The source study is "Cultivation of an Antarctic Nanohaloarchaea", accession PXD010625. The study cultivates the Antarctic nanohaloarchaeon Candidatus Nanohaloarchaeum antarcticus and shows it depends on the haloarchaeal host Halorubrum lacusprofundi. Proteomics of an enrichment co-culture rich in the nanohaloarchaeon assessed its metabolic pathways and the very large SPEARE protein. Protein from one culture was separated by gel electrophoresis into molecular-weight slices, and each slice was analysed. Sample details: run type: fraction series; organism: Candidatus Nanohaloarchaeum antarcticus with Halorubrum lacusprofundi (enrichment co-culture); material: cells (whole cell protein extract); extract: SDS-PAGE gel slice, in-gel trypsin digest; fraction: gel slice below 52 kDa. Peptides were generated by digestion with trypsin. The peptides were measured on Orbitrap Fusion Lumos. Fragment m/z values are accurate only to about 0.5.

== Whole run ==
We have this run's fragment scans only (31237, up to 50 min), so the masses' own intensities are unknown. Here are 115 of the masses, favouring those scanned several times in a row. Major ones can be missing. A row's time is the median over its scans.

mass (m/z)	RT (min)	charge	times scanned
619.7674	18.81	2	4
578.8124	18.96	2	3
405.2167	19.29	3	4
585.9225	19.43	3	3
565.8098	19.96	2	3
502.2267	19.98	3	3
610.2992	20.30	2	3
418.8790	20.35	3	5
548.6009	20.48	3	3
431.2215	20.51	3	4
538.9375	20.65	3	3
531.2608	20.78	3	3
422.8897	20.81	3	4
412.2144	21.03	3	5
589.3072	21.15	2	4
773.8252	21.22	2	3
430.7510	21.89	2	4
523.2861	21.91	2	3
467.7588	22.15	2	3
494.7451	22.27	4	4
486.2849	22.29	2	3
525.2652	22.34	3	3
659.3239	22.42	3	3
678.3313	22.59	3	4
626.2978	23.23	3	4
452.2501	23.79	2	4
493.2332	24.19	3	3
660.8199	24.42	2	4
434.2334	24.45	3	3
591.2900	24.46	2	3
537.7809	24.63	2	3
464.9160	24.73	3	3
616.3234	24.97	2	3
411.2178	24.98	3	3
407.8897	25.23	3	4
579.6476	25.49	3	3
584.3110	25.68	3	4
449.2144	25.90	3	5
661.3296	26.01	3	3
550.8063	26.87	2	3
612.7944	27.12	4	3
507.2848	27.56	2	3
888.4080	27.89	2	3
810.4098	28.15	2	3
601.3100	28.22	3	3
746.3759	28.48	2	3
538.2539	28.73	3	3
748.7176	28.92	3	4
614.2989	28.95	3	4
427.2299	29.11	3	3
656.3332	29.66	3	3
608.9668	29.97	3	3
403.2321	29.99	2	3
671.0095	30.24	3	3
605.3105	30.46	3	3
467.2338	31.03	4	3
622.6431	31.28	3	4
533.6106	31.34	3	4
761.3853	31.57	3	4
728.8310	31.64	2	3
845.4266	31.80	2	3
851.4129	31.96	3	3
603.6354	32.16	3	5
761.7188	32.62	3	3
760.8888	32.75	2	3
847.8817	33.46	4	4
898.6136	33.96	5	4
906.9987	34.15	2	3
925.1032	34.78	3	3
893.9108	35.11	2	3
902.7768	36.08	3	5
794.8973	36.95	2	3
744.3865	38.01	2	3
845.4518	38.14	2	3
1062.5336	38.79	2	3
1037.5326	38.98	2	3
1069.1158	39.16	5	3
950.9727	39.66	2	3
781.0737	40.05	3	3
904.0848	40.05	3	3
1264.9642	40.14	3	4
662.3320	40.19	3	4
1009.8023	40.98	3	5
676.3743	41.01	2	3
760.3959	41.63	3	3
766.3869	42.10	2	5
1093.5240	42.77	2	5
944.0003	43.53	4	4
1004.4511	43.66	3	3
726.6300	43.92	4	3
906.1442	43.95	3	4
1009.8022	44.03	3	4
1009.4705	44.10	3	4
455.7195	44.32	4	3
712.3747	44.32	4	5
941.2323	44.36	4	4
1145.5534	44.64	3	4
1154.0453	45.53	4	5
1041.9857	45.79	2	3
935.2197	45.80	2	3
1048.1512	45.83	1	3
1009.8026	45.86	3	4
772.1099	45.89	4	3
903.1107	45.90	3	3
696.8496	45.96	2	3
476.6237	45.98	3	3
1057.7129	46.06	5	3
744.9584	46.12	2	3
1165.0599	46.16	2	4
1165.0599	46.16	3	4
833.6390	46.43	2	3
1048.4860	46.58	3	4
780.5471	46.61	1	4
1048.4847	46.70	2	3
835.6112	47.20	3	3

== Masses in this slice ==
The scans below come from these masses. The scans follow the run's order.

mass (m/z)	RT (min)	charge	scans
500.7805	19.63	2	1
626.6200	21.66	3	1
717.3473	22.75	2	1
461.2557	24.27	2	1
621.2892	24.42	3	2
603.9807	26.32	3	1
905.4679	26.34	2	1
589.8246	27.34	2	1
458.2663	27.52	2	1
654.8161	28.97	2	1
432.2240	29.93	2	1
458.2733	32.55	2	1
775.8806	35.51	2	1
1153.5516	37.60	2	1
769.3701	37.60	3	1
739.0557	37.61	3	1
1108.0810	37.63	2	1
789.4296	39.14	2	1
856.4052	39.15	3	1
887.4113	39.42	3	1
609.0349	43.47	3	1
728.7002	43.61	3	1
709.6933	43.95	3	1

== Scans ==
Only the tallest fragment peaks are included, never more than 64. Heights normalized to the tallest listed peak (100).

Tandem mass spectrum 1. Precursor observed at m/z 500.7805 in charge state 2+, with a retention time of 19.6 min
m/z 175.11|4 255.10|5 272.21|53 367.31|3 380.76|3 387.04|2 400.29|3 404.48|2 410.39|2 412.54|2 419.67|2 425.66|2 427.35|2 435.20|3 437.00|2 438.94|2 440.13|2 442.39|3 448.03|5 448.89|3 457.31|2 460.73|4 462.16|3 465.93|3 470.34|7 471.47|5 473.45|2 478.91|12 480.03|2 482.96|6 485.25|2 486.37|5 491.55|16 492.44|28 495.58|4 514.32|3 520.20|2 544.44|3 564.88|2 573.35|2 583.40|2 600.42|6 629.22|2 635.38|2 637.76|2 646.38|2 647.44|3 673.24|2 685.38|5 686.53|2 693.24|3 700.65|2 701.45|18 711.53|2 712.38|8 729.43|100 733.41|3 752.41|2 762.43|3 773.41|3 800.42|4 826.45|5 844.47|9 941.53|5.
Suggested sequence: RATVTAEPR
Confidence in the match: almost certain
Peaks accounted for:
- y1, 175.11
- y2, 272.21
- a4, 400.29
- prec-H2O^2, 491.55
- y5, 573.35
- b6, 600.42
- a7, 701.45
- b7-NH3, 712.38
- b7, 729.43
- y7, 773.41
- y8, 844.47

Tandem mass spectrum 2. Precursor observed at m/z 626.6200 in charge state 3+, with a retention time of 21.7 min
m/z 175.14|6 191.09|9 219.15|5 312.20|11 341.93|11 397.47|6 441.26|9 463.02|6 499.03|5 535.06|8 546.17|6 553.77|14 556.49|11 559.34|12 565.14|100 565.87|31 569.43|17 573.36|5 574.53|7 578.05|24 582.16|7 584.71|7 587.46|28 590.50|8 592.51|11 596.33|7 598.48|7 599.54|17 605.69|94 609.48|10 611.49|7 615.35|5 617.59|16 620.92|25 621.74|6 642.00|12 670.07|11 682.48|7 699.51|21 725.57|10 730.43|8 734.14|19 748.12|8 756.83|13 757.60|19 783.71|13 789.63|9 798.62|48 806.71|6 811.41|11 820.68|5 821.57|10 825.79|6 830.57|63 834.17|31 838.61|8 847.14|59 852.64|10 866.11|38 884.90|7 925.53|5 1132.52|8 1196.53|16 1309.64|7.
Suggested sequence: FAM[Oxidation]DDREGEEIKEHR
Confidence in the match: almost certain
Peaks accounted for:
- y1, 175.14
- a2, 191.09
- b2, 219.15
- y2, 312.20
- y5^2, 341.93
- y3 or b7^2, 441.26
- y4, 569.43
- b5, 596.33
- prec-H2O^3, 620.92
- y10^2, 642.00
- y5, 682.48
- y11^2, 699.51
- y12-H2O^2, 748.12
- y12^2, 756.83
- b13^2, 783.71
- y6, 811.41
- y13-H2O^2, 821.57
- y13^2, 830.57
- b14^2, 852.64
- y14^2, 866.11
- b10, 1196.53
- b11, 1309.64

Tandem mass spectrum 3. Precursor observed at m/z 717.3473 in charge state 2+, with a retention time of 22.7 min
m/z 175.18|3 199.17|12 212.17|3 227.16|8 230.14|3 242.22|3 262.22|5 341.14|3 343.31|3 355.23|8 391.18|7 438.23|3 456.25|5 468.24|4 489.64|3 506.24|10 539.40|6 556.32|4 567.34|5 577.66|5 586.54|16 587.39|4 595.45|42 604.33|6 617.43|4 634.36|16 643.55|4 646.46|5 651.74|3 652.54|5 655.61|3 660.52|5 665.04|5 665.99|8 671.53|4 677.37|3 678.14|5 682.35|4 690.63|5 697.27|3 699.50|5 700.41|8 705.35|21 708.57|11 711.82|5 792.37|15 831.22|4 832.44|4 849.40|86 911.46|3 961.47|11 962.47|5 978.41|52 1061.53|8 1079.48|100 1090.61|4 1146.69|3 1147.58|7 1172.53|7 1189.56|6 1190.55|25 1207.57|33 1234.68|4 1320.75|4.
Suggested sequence: LLQTEGSAQDESR
Confidence in the match: almost certain
Peaks accounted for:
- y1, 175.18
- a2, 199.17
- b2, 227.16
- y2, 262.22
- b3, 355.23
- y3, 391.18
- b4-H2O, 438.23
- b4, 456.25
- y4, 506.24
- b5-H2O, 567.34
- y11-H2O^2, 595.45
- y11^2, 604.33
- y5, 634.36
- y6, 705.35
- prec-H2O^2, 708.57
- y7, 792.37
- y8-NH3, 832.44
- y8, 849.40
- b9-NH3, 911.46
- y9-NH3, 961.47
- y9-NH3 isotope, 962.47
- y9, 978.41
- y10-H2O, 1061.53
- y10, 1079.48
- b11, 1172.53
- y11-H2O, 1189.56
- y11-NH3, 1190.55
- y11, 1207.57
- y12, 1320.75

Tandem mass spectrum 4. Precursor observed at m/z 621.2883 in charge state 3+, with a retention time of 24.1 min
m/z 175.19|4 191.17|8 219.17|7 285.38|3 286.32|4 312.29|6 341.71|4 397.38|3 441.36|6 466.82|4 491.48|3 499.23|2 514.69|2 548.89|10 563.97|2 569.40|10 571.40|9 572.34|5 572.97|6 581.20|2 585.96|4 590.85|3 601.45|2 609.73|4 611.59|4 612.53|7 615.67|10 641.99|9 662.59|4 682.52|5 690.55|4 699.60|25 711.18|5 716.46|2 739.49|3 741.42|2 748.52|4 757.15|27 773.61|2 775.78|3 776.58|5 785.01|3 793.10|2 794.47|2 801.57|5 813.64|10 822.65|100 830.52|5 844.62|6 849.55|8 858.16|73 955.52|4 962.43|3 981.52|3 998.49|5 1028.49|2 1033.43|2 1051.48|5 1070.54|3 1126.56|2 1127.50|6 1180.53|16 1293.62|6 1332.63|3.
Relative to scan 2, this peptide measures about 16.00 Da lighter. Recurring here: scan 2's b2, y1, y2, y4, y5, y10^2, y11^2 and y12^2. Moved by the same mass, divided by the ion's charge: that scan's b10 to 1180.53, b11 to 1293.62, b14^2 to 844.62, y13^2 to 822.65, y14^2 to 858.16.
Suggested sequence: FAMDDREGEEIKEHR
Confidence in the match: almost certain
Peaks accounted for:
- y1, 175.19
- a2, 191.17
- b2, 219.17
- y4^2, 285.38
- y2, 312.29
- y3, 441.36
- y13^3, 548.89
- y9^2, 563.97
- y4, 569.40
- b10^2, 590.85
- prec-H2O^3, 615.67
- y10^2, 641.99
- y5, 682.52
- y11^2, 699.60
- y12^2, 757.15
- y6-NH3, 794.47
- y13-H2O^2, 813.64
- y13^2, 822.65
- b14^2, 844.62
- y14^2, 858.16
- b9-H2O, 1033.43
- b9, 1051.48
- y9, 1126.56
- b10, 1180.53
- b11, 1293.62

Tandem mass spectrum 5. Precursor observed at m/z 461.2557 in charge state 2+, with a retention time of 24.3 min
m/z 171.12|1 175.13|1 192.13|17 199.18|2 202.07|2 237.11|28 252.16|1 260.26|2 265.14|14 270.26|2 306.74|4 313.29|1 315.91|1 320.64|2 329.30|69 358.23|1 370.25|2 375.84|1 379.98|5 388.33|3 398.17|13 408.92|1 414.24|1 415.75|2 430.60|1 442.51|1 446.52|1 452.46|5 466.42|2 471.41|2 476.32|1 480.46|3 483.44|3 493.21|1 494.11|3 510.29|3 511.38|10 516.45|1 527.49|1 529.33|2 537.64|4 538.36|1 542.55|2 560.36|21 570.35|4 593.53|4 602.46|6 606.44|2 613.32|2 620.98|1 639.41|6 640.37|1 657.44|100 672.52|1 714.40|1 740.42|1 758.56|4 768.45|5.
Suggested sequence: YTPTAQLK
Confidence in the match: almost certain
Peaks accounted for:
- a2, 237.11
- b2, 265.14
- y6^2, 329.30
- y3-H2O, 370.25
- y7^2, 379.98
- y3, 388.33
- prec-H2O^2, 452.46
- y5, 560.36
- y6-H2O, 639.41
- y6, 657.44

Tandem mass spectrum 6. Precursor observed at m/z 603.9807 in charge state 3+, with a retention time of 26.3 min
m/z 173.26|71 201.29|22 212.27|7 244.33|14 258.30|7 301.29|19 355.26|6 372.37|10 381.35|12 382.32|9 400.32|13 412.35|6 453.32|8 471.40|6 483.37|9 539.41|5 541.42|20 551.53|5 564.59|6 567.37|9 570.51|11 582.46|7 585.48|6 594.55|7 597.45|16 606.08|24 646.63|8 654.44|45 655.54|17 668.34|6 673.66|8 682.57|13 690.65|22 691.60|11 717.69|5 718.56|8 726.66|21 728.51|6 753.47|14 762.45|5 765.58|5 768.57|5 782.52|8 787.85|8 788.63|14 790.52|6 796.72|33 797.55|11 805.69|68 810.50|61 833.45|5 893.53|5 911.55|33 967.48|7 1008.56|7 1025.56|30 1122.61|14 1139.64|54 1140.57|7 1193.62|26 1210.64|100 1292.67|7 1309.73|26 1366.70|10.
Suggested sequence: TVGTAAVANNTGVLC[Carbamidomethyl]HPK
Confidence in the match: almost certain
Peaks accounted for:
- a2, 173.26
- b2, 201.29
- y2, 244.33
- b3, 258.30
- y3, 381.35
- b5-H2O, 412.35
- b6-H2O, 483.37
- y4, 541.42
- b7-H2O, 582.46
- y11^2, 606.08
- y12-H2O^2, 646.63
- y5, 654.44
- y14^2, 726.66
- y6, 753.47
- y16^2, 805.69
- y7, 810.50
- y8-H2O, 893.53
- y8, 911.55
- y9-NH3, 1008.56
- y9, 1025.56
- y10-NH3, 1122.61
- y10, 1139.64
- y10 isotope, 1140.57
- y11-NH3, 1193.62
- y11, 1210.64
- y12-NH3, 1292.67
- y12, 1309.73

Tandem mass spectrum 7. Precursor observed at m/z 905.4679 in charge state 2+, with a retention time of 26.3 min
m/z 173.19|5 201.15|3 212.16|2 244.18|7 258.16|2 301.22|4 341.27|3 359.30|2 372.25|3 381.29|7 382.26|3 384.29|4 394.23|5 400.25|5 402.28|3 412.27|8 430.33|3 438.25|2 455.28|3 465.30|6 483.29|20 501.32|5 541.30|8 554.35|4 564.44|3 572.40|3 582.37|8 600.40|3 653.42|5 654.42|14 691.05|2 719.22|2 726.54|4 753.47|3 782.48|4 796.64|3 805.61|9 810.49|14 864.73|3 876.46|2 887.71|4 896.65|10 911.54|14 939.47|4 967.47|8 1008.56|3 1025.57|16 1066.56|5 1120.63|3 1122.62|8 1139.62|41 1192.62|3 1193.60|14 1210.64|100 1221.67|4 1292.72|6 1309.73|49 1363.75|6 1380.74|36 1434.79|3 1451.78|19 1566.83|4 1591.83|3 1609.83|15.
Same neutral mass as scan 6, at another charge and at about the same time. Recurring here: that scan's y7, y8, y9, y10, y11, y12, y14^2 and y16^2.
Suggested sequence: TVGTAAVANNTGVLC[Carbamidomethyl]HPK
Confidence in the match: almost certain
Peaks accounted for:
- a2, 173.19
- b2, 201.15
- y2, 244.18
- b3, 258.16
- b4-H2O, 341.27
- b4, 359.30
- y3, 381.29
- a5, 402.28
- b5-H2O, 412.27
- b5, 430.33
- b6-H2O, 483.29
- b6, 501.32
- y4, 541.30
- a7, 572.40
- b7-H2O, 582.37
- b7, 600.40
- b8-H2O, 653.42
- y5, 654.42
- y13^2, 691.05
- y14^2, 726.54
- y6, 753.47
- y16^2, 805.61
- y7, 810.49
- prec-H2O^2, 896.65
- y8, 911.54
- y9-NH3, 1008.56
- y9, 1025.57
- y10-NH3, 1122.62
- y10, 1139.62
- y11-H2O, 1192.62
- y11-NH3, 1193.60
- y11, 1210.64
- y12-NH3, 1292.72
- y12, 1309.73
- y13-NH3, 1363.75
- y13, 1380.74
- y14-NH3, 1434.79
- y14, 1451.78
- b16, 1566.83
- y16-H2O, 1591.83
- y16, 1609.83

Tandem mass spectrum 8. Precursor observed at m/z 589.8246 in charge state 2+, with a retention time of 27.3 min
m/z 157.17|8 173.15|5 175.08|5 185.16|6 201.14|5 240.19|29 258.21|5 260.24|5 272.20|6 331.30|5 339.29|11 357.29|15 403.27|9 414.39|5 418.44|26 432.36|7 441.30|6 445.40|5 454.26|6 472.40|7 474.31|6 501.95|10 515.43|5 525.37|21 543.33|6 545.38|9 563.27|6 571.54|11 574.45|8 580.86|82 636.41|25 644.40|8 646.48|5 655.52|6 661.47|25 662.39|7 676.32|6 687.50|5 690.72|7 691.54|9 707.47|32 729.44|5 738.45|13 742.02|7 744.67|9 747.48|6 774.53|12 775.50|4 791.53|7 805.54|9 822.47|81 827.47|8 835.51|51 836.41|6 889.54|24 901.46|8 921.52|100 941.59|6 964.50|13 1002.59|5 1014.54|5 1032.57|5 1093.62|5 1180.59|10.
Suggested sequence: EKVDAGFTALK
Confidence in the match: almost certain
Peaks accounted for:
- b2-H2O, 240.19
- b2, 258.21
- y2, 260.24
- y3, 331.30
- b3-H2O, 339.29
- b3, 357.29
- y4-H2O, 414.39
- y4, 432.36
- b4-H2O, 454.26
- b4, 472.40
- y10^2 or b5-H2O, 525.37
- b5, 543.33
- prec-H2O^2, 580.86
- y6, 636.41
- y7, 707.47
- b7-H2O, 729.44
- b7, 747.48
- y8, 822.47
- b9-H2O, 901.46
- y9, 921.52
- b10-H2O, 1014.54

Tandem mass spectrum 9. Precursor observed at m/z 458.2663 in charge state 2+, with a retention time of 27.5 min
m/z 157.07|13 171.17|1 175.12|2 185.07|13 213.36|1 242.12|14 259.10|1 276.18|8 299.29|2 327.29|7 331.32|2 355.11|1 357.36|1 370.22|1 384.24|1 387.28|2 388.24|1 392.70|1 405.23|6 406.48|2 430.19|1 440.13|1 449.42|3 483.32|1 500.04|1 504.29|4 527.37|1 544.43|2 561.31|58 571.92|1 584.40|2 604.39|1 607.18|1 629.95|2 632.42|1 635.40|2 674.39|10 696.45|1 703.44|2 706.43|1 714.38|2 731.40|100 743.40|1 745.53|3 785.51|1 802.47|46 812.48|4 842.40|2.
Suggested sequence: LAGLGVETR
Confidence in the match: almost certain
Peaks accounted for:
- y1-H2O or a2, 157.07
- b2, 185.07
- b3, 242.12
- y2, 276.18
- a4, 327.29
- y3, 405.23
- prec-H2O^2, 449.42
- y4, 504.29
- y5-NH3, 544.43
- y5, 561.31
- y6, 674.39
- y7-NH3, 714.38
- y7, 731.40
- y8, 802.47

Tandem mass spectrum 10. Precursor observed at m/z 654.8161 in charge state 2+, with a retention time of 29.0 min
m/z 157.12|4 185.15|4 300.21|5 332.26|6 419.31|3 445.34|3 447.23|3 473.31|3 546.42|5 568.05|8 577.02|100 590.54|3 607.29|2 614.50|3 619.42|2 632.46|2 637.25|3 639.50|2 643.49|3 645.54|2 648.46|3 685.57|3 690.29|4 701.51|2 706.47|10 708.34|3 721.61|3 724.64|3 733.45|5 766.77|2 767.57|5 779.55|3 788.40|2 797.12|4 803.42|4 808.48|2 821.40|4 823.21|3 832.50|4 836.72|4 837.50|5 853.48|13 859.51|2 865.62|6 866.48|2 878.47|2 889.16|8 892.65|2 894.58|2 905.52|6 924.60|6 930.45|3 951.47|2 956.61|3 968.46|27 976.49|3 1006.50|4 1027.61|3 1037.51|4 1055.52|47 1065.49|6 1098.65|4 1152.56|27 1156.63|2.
Suggested sequence: GVPSDFC[Carbamidomethyl]TIGQK
Confidence in the match: almost certain
Peaks accounted for:
- b2, 157.12
- y3, 332.26
- y4, 445.34
- y5, 546.42
- y10^2, 577.02
- y6, 706.47
- y7, 853.48
- y8-NH3, 951.47
- y8, 968.46
- a10, 1006.50
- y9-H2O, 1037.51
- y9, 1055.52
- y10, 1152.56

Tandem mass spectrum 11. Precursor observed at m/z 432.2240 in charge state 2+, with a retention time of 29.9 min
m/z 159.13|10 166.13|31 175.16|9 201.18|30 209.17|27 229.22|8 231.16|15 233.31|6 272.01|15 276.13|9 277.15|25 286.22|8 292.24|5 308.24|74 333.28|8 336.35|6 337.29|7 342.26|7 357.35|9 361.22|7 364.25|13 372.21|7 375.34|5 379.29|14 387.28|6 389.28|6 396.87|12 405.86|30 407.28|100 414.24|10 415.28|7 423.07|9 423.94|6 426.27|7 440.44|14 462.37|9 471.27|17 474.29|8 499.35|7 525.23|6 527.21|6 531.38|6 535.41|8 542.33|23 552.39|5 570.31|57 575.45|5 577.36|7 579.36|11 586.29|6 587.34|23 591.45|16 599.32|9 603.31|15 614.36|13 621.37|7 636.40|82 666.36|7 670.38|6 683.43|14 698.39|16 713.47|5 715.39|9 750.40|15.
Suggested sequence: AHVVYQF
Confidence in the match: highly likely
Peaks accounted for:
- y1, 166.13
- b2, 209.17
- y2-H2O, 276.13
- y2-NH3, 277.15
- b3, 308.24
- a4, 379.29
- b4-H2O, 389.28
- y6^2, 396.87
- b4, 407.28
- a5, 542.33
- b5-H2O, 552.39
- b5, 570.31
- a6, 670.38
- b6, 698.39

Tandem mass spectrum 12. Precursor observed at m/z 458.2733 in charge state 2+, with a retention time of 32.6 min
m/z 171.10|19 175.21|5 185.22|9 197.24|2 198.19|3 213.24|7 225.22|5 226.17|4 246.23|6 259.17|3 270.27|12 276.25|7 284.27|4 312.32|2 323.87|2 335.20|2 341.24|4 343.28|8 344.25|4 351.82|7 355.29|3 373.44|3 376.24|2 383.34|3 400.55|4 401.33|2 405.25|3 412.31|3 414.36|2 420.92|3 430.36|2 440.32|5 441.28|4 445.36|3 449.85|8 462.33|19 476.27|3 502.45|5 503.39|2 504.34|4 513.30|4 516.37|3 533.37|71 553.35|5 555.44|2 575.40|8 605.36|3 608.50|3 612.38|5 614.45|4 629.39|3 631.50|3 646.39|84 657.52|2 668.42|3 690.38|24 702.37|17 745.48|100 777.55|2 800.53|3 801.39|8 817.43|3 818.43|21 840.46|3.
Suggested sequence: AVVLAWTR
Confidence in the match: highly likely
Peaks accounted for:
- b2, 171.10
- y1, 175.21
- y2-NH3, 259.17
- b3, 270.27
- y2, 276.25
- b4, 383.34
- y3, 462.33
- y4-NH3, 516.37
- y4, 533.37
- y5-NH3, 629.39
- y5, 646.39
- y6, 745.48

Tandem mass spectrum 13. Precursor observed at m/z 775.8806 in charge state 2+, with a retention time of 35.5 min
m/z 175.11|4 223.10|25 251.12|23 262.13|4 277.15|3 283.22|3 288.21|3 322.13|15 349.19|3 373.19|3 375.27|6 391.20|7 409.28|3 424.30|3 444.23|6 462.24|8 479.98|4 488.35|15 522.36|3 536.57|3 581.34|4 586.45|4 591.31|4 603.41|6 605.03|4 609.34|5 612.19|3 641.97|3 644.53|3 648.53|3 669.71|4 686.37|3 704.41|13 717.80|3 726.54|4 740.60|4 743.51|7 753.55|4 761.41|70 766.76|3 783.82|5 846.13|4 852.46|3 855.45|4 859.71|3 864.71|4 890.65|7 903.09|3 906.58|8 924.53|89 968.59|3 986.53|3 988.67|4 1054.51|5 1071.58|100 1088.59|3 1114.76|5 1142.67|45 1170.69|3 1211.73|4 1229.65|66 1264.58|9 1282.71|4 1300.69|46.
Suggested sequence: SYASAFYGTDLLSR
Confidence in the match: almost certain
Peaks accounted for:
- y1, 175.11
- a2, 223.10
- b2, 251.12
- y2, 262.13
- b3, 322.13
- y3, 375.27
- b4-H2O, 391.20
- b4, 409.28
- b5-H2O, 462.24
- y4, 488.35
- y5, 603.41
- b6-H2O, 609.34
- y6-H2O, 686.37
- y6, 704.41
- y7-H2O, 743.51
- y7, 761.41
- y8-H2O, 906.58
- y8, 924.53
- y9-NH3, 1054.51
- y9, 1071.58
- y10, 1142.67
- y11-H2O, 1211.73
- y11, 1229.65
- y12-H2O, 1282.71
- y12, 1300.69

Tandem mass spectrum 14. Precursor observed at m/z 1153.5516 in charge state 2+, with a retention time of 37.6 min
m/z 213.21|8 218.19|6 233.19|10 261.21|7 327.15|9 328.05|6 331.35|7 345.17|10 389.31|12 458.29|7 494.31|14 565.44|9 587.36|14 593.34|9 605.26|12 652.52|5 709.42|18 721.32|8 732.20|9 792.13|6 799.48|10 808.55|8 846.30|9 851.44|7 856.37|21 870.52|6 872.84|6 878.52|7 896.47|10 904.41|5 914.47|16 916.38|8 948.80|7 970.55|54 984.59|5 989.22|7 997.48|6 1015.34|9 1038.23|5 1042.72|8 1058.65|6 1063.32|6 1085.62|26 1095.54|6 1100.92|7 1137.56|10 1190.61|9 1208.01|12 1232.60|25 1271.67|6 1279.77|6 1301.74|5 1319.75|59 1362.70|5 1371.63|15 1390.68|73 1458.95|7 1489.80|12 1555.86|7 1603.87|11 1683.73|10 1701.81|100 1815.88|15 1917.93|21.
Suggested sequence: FLQTDPDVASFDGGFGSAYLAK
Confidence in the match: almost certain
Peaks accounted for:
- y2, 218.19
- a2, 233.19
- b2, 261.21
- y3, 331.35
- b3, 389.31
- y4, 494.31
- y5, 565.44
- b5-H2O, 587.36
- b5, 605.26
- y6, 652.52
- y7, 709.42
- b7-H2O, 799.48
- y17^2, 851.44
- y8, 856.37
- y9-NH3, 896.47
- b8, 916.38
- y10, 970.55
- y11, 1085.62
- y12, 1232.60
- y13-H2O, 1301.74
- y13, 1319.75
- y14, 1390.68
- y15, 1489.80
- y17-H2O, 1683.73
- y17, 1701.81
- y19, 1917.93

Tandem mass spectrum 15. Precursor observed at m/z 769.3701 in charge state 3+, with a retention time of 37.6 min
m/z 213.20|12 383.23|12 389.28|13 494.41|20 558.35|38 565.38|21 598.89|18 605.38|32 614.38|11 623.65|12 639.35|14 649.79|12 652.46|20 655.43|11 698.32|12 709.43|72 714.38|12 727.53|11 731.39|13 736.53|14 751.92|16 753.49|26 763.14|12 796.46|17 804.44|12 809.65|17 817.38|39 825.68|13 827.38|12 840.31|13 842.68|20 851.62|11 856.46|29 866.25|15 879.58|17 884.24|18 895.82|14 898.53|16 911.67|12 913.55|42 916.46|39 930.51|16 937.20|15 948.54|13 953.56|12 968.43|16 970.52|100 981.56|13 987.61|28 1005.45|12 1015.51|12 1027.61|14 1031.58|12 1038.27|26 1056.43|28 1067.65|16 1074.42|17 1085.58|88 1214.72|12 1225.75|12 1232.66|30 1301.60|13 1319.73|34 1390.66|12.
The same neutral mass as scan 14, in a different charge state and at about the same time. The peaks in common include that scan's y7, y8, y10, y11, y12, y13, y14 and y17^2.
Suggested sequence: FLQTDPDVASFDGGFGSAYLAK
Confidence in the match: almost certain
Peaks accounted for:
- b3, 389.28
- y4, 494.41
- y5, 565.38
- b5, 605.38
- y6, 652.46
- y7, 709.43
- y15-H2O^2, 736.53
- b7, 817.38
- y17^2, 851.62
- y8, 856.46
- y9, 913.55
- b8, 916.46
- y10-NH3, 953.56
- y10, 970.52
- b9, 987.61
- b10, 1074.42
- y11, 1085.58
- y12, 1232.66
- y13, 1319.73
- y14, 1390.66

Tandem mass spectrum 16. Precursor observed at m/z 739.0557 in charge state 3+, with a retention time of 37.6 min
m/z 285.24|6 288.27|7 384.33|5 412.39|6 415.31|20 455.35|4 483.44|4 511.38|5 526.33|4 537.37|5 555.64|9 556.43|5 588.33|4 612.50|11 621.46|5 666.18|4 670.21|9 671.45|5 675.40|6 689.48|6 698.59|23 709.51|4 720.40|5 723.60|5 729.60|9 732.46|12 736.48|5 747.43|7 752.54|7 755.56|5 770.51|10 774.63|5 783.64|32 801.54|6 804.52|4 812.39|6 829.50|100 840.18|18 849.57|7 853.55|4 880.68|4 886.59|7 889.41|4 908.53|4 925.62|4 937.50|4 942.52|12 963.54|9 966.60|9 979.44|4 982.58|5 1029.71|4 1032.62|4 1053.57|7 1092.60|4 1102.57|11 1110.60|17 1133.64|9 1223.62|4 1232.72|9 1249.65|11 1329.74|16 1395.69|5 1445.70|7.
Suggested sequence: AIAGVVSATPVFC[Carbamidomethyl]LPGSENAVR
Confidence in the match: highly likely
Peaks accounted for:
- a4, 285.24
- a5, 384.33
- b5, 412.39
- y8^2, 415.31
- b6, 511.38
- y5, 588.33
- y6, 675.40
- y13^2, 723.60
- y7, 732.46
- b9-H2O, 752.54
- b9, 770.51
- y8-NH3, 812.39
- y8, 829.50
- b10-H2O, 849.57
- y9, 942.52
- b11, 966.60
- y10, 1102.57
- y11, 1249.65
- y13, 1445.70

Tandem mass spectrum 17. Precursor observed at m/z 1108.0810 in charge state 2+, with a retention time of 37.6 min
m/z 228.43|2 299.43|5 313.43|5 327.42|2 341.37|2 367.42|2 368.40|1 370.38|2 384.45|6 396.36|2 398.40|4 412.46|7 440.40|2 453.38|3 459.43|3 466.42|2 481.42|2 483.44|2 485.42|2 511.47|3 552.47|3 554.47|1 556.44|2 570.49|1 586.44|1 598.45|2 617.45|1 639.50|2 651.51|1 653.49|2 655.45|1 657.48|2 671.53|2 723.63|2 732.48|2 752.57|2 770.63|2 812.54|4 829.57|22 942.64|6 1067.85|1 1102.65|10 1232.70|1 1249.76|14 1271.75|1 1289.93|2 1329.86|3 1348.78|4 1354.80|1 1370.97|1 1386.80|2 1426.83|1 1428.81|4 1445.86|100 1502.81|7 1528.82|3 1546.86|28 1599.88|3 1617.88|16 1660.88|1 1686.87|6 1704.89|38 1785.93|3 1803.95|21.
The same neutral mass as scan 16, in a different charge state and at about the same time. Recurring here: scan 16's b6, b9, y7, y8, y9, y10, y11 and y13.
Suggested sequence: AIAGVVSATPVFC[Carbamidomethyl]LPGSENAVR
Confidence in the match: almost certain
Peaks accounted for:
- b4, 313.43
- a5, 384.45
- b5, 412.46
- y4, 459.43
- a6, 483.44
- b6, 511.47
- b8-H2O, 651.51
- y7, 732.48
- b9-H2O, 752.57
- b9, 770.63
- y8-NH3, 812.54
- y8, 829.57
- y9, 942.64
- y10, 1102.65
- y11, 1249.76
- y12, 1348.78
- y13-NH3, 1428.81
- y13, 1445.86
- y14-H2O, 1528.82
- y14, 1546.86
- y15-H2O, 1599.88
- y15, 1617.88
- y16-H2O, 1686.87
- y16, 1704.89
- y17-H2O, 1785.93
- y17, 1803.95

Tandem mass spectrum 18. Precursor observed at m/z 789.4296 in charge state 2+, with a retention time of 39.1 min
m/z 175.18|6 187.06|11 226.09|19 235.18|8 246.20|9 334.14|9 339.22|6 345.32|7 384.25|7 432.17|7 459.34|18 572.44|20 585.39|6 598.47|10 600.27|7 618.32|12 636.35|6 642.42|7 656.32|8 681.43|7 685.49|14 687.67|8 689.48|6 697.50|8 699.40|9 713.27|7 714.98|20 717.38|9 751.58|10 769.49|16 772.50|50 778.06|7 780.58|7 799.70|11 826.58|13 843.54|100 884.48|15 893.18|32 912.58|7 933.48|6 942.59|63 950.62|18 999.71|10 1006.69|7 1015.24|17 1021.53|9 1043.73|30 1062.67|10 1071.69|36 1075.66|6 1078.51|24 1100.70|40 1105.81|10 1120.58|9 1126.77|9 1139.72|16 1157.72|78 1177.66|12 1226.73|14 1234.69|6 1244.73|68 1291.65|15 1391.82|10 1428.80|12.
Suggested sequence: GEFSGGTVASLLNVVK
Confidence in the match: almost certain
Peaks accounted for:
- b2, 187.06
- y2, 246.20
- b3, 334.14
- y3, 345.32
- y4, 459.34
- y5, 572.44
- b7-H2O, 618.32
- b7, 636.35
- y6, 685.49
- b8-H2O, 717.38
- y7, 772.50
- prec-H2O^2, 780.58
- y8-NH3, 826.58
- y8, 843.54
- y9, 942.59
- b11, 1006.69
- y10, 1043.73
- y11, 1100.70
- y12-H2O, 1139.72
- y12, 1157.72
- y13-H2O, 1226.73
- y13, 1244.73
- y14, 1391.82

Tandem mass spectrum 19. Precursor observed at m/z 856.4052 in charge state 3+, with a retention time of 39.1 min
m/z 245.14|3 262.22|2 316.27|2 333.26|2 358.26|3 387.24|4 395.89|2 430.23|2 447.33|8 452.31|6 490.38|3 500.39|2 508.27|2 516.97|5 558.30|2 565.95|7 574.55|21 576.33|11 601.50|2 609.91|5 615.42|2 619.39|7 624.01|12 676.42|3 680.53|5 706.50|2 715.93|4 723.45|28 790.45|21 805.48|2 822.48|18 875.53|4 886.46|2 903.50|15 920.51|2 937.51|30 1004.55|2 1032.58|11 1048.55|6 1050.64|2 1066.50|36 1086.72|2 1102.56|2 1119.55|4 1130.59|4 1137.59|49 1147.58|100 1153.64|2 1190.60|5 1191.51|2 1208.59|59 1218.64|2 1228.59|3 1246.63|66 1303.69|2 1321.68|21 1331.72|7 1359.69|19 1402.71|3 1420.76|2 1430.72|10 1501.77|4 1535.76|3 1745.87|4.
Suggested sequence: RGEFEGNLEDVIAAEDVFENASR
Confidence in the match: almost certain
Peaks accounted for:
- y2-NH3, 245.14
- y2, 262.22
- y3-NH3, 316.27
- y3, 333.26
- b7^2, 395.89
- y4, 447.33
- b8^2, 452.31
- b4, 490.38
- b9^2, 516.97
- b10^2, 574.55
- y5, 576.33
- b5, 619.39
- b11^2, 624.01
- b6, 676.42
- b12^2, 680.53
- b13^2, 715.93
- y6, 723.45
- b7, 790.45
- y7, 822.48
- a8, 875.53
- b8, 903.50
- y8-NH3, 920.51
- y8, 937.51
- b9, 1032.58
- y9-H2O, 1048.55
- y9, 1066.50
- b10-NH3, 1130.59
- y10, 1137.59
- b10, 1147.58
- y11-H2O, 1190.60
- y11-H2O isotope, 1191.51
- y11, 1208.59
- b11-H2O, 1228.59
- b11, 1246.63
- y12, 1321.68
- b12, 1359.69
- y13, 1420.76
- b13, 1430.72
- b14, 1501.77
- y14, 1535.76
- b16, 1745.87

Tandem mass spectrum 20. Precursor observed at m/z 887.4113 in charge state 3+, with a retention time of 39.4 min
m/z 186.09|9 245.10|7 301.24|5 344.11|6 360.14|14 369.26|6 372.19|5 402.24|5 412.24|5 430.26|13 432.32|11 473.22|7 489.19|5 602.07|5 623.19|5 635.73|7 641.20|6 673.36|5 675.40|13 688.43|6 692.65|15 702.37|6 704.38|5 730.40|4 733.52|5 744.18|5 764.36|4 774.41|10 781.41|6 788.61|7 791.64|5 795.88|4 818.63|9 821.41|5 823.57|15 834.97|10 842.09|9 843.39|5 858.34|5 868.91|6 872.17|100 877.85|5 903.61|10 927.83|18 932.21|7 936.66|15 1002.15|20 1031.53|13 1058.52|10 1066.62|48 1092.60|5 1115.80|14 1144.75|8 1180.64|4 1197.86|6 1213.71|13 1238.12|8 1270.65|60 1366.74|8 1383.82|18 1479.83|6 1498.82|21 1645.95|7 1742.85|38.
Suggested sequence: NADEVEMEPFDLGFYEVKDVTGR
Confidence in the match: almost certain
Peaks accounted for:
- b2, 186.09
- b3, 301.24
- a4, 402.24
- b4-H2O, 412.24
- b4, 430.26
- y4, 432.32
- b6-NH3, 641.20
- y6, 675.40
- y12^2, 692.65
- y7, 774.41
- y14^2, 823.57
- y15^2, 872.17
- y8, 903.61
- y16-H2O^2 or y16-NH3^2, 927.83
- y16^2, 936.66
- y17^2, 1002.15
- y9, 1066.62
- y20^2, 1180.64
- y10, 1213.71
- y21^2, 1238.12
- y11, 1270.65
- y12-NH3, 1366.74
- y12, 1383.82
- y13, 1498.82
- y14, 1645.95
- y15, 1742.85

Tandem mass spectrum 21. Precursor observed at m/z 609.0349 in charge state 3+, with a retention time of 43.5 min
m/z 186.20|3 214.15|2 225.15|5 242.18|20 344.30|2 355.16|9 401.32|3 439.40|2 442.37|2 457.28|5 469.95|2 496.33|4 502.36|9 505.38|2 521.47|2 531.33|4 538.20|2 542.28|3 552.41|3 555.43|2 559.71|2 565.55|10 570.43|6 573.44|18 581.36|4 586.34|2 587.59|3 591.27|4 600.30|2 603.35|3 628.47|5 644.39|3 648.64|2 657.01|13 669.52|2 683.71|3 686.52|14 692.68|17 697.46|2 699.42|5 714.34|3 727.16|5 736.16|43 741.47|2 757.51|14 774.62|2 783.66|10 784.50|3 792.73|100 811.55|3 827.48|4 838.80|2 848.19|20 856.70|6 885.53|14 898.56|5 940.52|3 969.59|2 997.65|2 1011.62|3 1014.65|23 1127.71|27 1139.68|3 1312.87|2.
Suggested sequence: LQLSAGKLEQALATLLR
Confidence in the match: almost certain
Peaks accounted for:
- a2, 214.15
- b2-NH3, 225.15
- b2, 242.18
- b3, 355.16
- y3, 401.32
- b4, 442.37
- b5-NH3, 496.33
- y4, 502.36
- b6-H2O, 552.41
- y16-H2O^3, 565.55
- y5, 573.44
- y11^2, 628.47
- y12^2, 657.01
- y6-NH3, 669.52
- y6, 686.52
- y13^2, 692.68
- y14^2, 736.16
- y7, 757.51
- y15-H2O^2, 783.66
- y15^2, 792.73
- b8, 811.55
- y16^2, 856.70
- y8, 885.53
- b9, 940.52
- y9, 1014.65
- y10, 1127.71
- b11, 1139.68
- y12, 1312.87

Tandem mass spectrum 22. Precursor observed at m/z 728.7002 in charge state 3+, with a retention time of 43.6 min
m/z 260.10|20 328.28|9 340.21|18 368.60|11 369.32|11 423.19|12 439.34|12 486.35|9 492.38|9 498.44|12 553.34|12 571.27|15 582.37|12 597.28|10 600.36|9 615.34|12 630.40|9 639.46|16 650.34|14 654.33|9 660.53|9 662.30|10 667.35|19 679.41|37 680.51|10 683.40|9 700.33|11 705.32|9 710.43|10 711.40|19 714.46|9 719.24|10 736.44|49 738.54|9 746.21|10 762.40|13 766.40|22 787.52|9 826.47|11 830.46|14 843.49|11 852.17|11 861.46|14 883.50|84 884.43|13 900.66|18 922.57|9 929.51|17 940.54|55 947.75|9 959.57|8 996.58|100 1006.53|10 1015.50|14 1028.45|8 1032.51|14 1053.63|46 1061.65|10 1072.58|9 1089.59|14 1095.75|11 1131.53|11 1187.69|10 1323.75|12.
Suggested sequence: [Carbamidomethyl]-SDYPNQVNNVLGFPFIFR
Confidence in the match: about even
Also possible: SD[Carbamidomethyl]YPNQVNNVLGFPFIFR (less likely)
Peaks accounted for under the best match:
- b2, 260.10
- y5^2, 340.21
- b3, 423.19
- y4, 582.37
- y11^2 or y5-NH3, 662.30
- y5, 679.41
- y5 isotope, 680.51
- b6, 762.40
- y6, 826.47
- b7, 861.46
- y7, 883.50
- y7 isotope, 884.43
- y8, 996.58
- b9, 1089.59
- y9, 1095.75
- y11, 1323.75

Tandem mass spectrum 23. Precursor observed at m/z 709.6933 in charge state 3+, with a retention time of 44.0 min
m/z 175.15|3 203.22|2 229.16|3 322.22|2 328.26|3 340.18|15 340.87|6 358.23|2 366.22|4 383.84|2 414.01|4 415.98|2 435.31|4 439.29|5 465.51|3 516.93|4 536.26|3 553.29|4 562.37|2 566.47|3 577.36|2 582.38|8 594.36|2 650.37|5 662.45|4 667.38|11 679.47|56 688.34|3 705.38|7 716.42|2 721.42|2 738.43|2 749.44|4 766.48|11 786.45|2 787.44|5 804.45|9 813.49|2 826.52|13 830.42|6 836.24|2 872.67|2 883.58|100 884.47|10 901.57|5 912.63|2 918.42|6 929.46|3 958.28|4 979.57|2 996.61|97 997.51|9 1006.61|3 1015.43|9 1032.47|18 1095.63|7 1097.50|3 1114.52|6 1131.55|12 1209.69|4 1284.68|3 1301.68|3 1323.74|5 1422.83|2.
Suggested sequence: SDYPNQVNNVLGFPFIFR
Confidence in the match: almost certain
Peaks accounted for:
- b2, 203.22
- y2, 322.22
- y5^2, 340.18
- b3, 366.22
- y3, 435.31
- b9^2, 516.93
- b10^2, 566.47
- b5, 577.36
- y4, 582.38
- y5, 679.47
- b6-NH3, 688.34
- b6, 705.38
- b7-H2O, 786.45
- b7-NH3, 787.44
- b7, 804.45
- y6, 826.52
- y7, 883.58
- y7 isotope, 884.47
- b8, 918.42
- y8-NH3, 979.57
- y8, 996.61
- y8 isotope, 997.51
- b9-NH3, 1015.43
- b9, 1032.47
- y9, 1095.63
- b10-NH3, 1114.52
- b10, 1131.55
- y10, 1209.69
- b12, 1301.68
- y11, 1323.74
- y12, 1422.83

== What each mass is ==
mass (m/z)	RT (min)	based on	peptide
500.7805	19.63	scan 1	RATVTAEPR
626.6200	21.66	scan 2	FAM[Oxidation]DDREGEEIKEHR
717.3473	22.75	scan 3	LLQTEGSAQDESR
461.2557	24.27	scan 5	YTPTAQLK
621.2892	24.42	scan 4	FAMDDREGEEIKEHR
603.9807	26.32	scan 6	TVGTAAVANNTGVLC[Carbamidomethyl]HPK
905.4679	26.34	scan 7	TVGTAAVANNTGVLC[Carbamidomethyl]HPK
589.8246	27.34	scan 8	EKVDAGFTALK
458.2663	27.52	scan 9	LAGLGVETR
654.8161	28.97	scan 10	GVPSDFC[Carbamidomethyl]TIGQK
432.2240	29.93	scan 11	AHVVYQF
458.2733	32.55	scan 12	AVVLAWTR
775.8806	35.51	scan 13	SYASAFYGTDLLSR
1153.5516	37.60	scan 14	FLQTDPDVASFDGGFGSAYLAK
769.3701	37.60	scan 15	FLQTDPDVASFDGGFGSAYLAK
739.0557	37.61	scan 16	AIAGVVSATPVFC[Carbamidomethyl]LPGSENAVR
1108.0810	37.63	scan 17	AIAGVVSATPVFC[Carbamidomethyl]LPGSENAVR
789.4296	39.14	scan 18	GEFSGGTVASLLNVVK
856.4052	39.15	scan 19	RGEFEGNLEDVIAAEDVFENASR
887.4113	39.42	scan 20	NADEVEMEPFDLGFYEVKDVTGR
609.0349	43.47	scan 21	LQLSAGKLEQALATLLR
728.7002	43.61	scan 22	[Carbamidomethyl]-SDYPNQVNNVLGFPFIFR (uncertain)
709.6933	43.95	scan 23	SDYPNQVNNVLGFPFIFR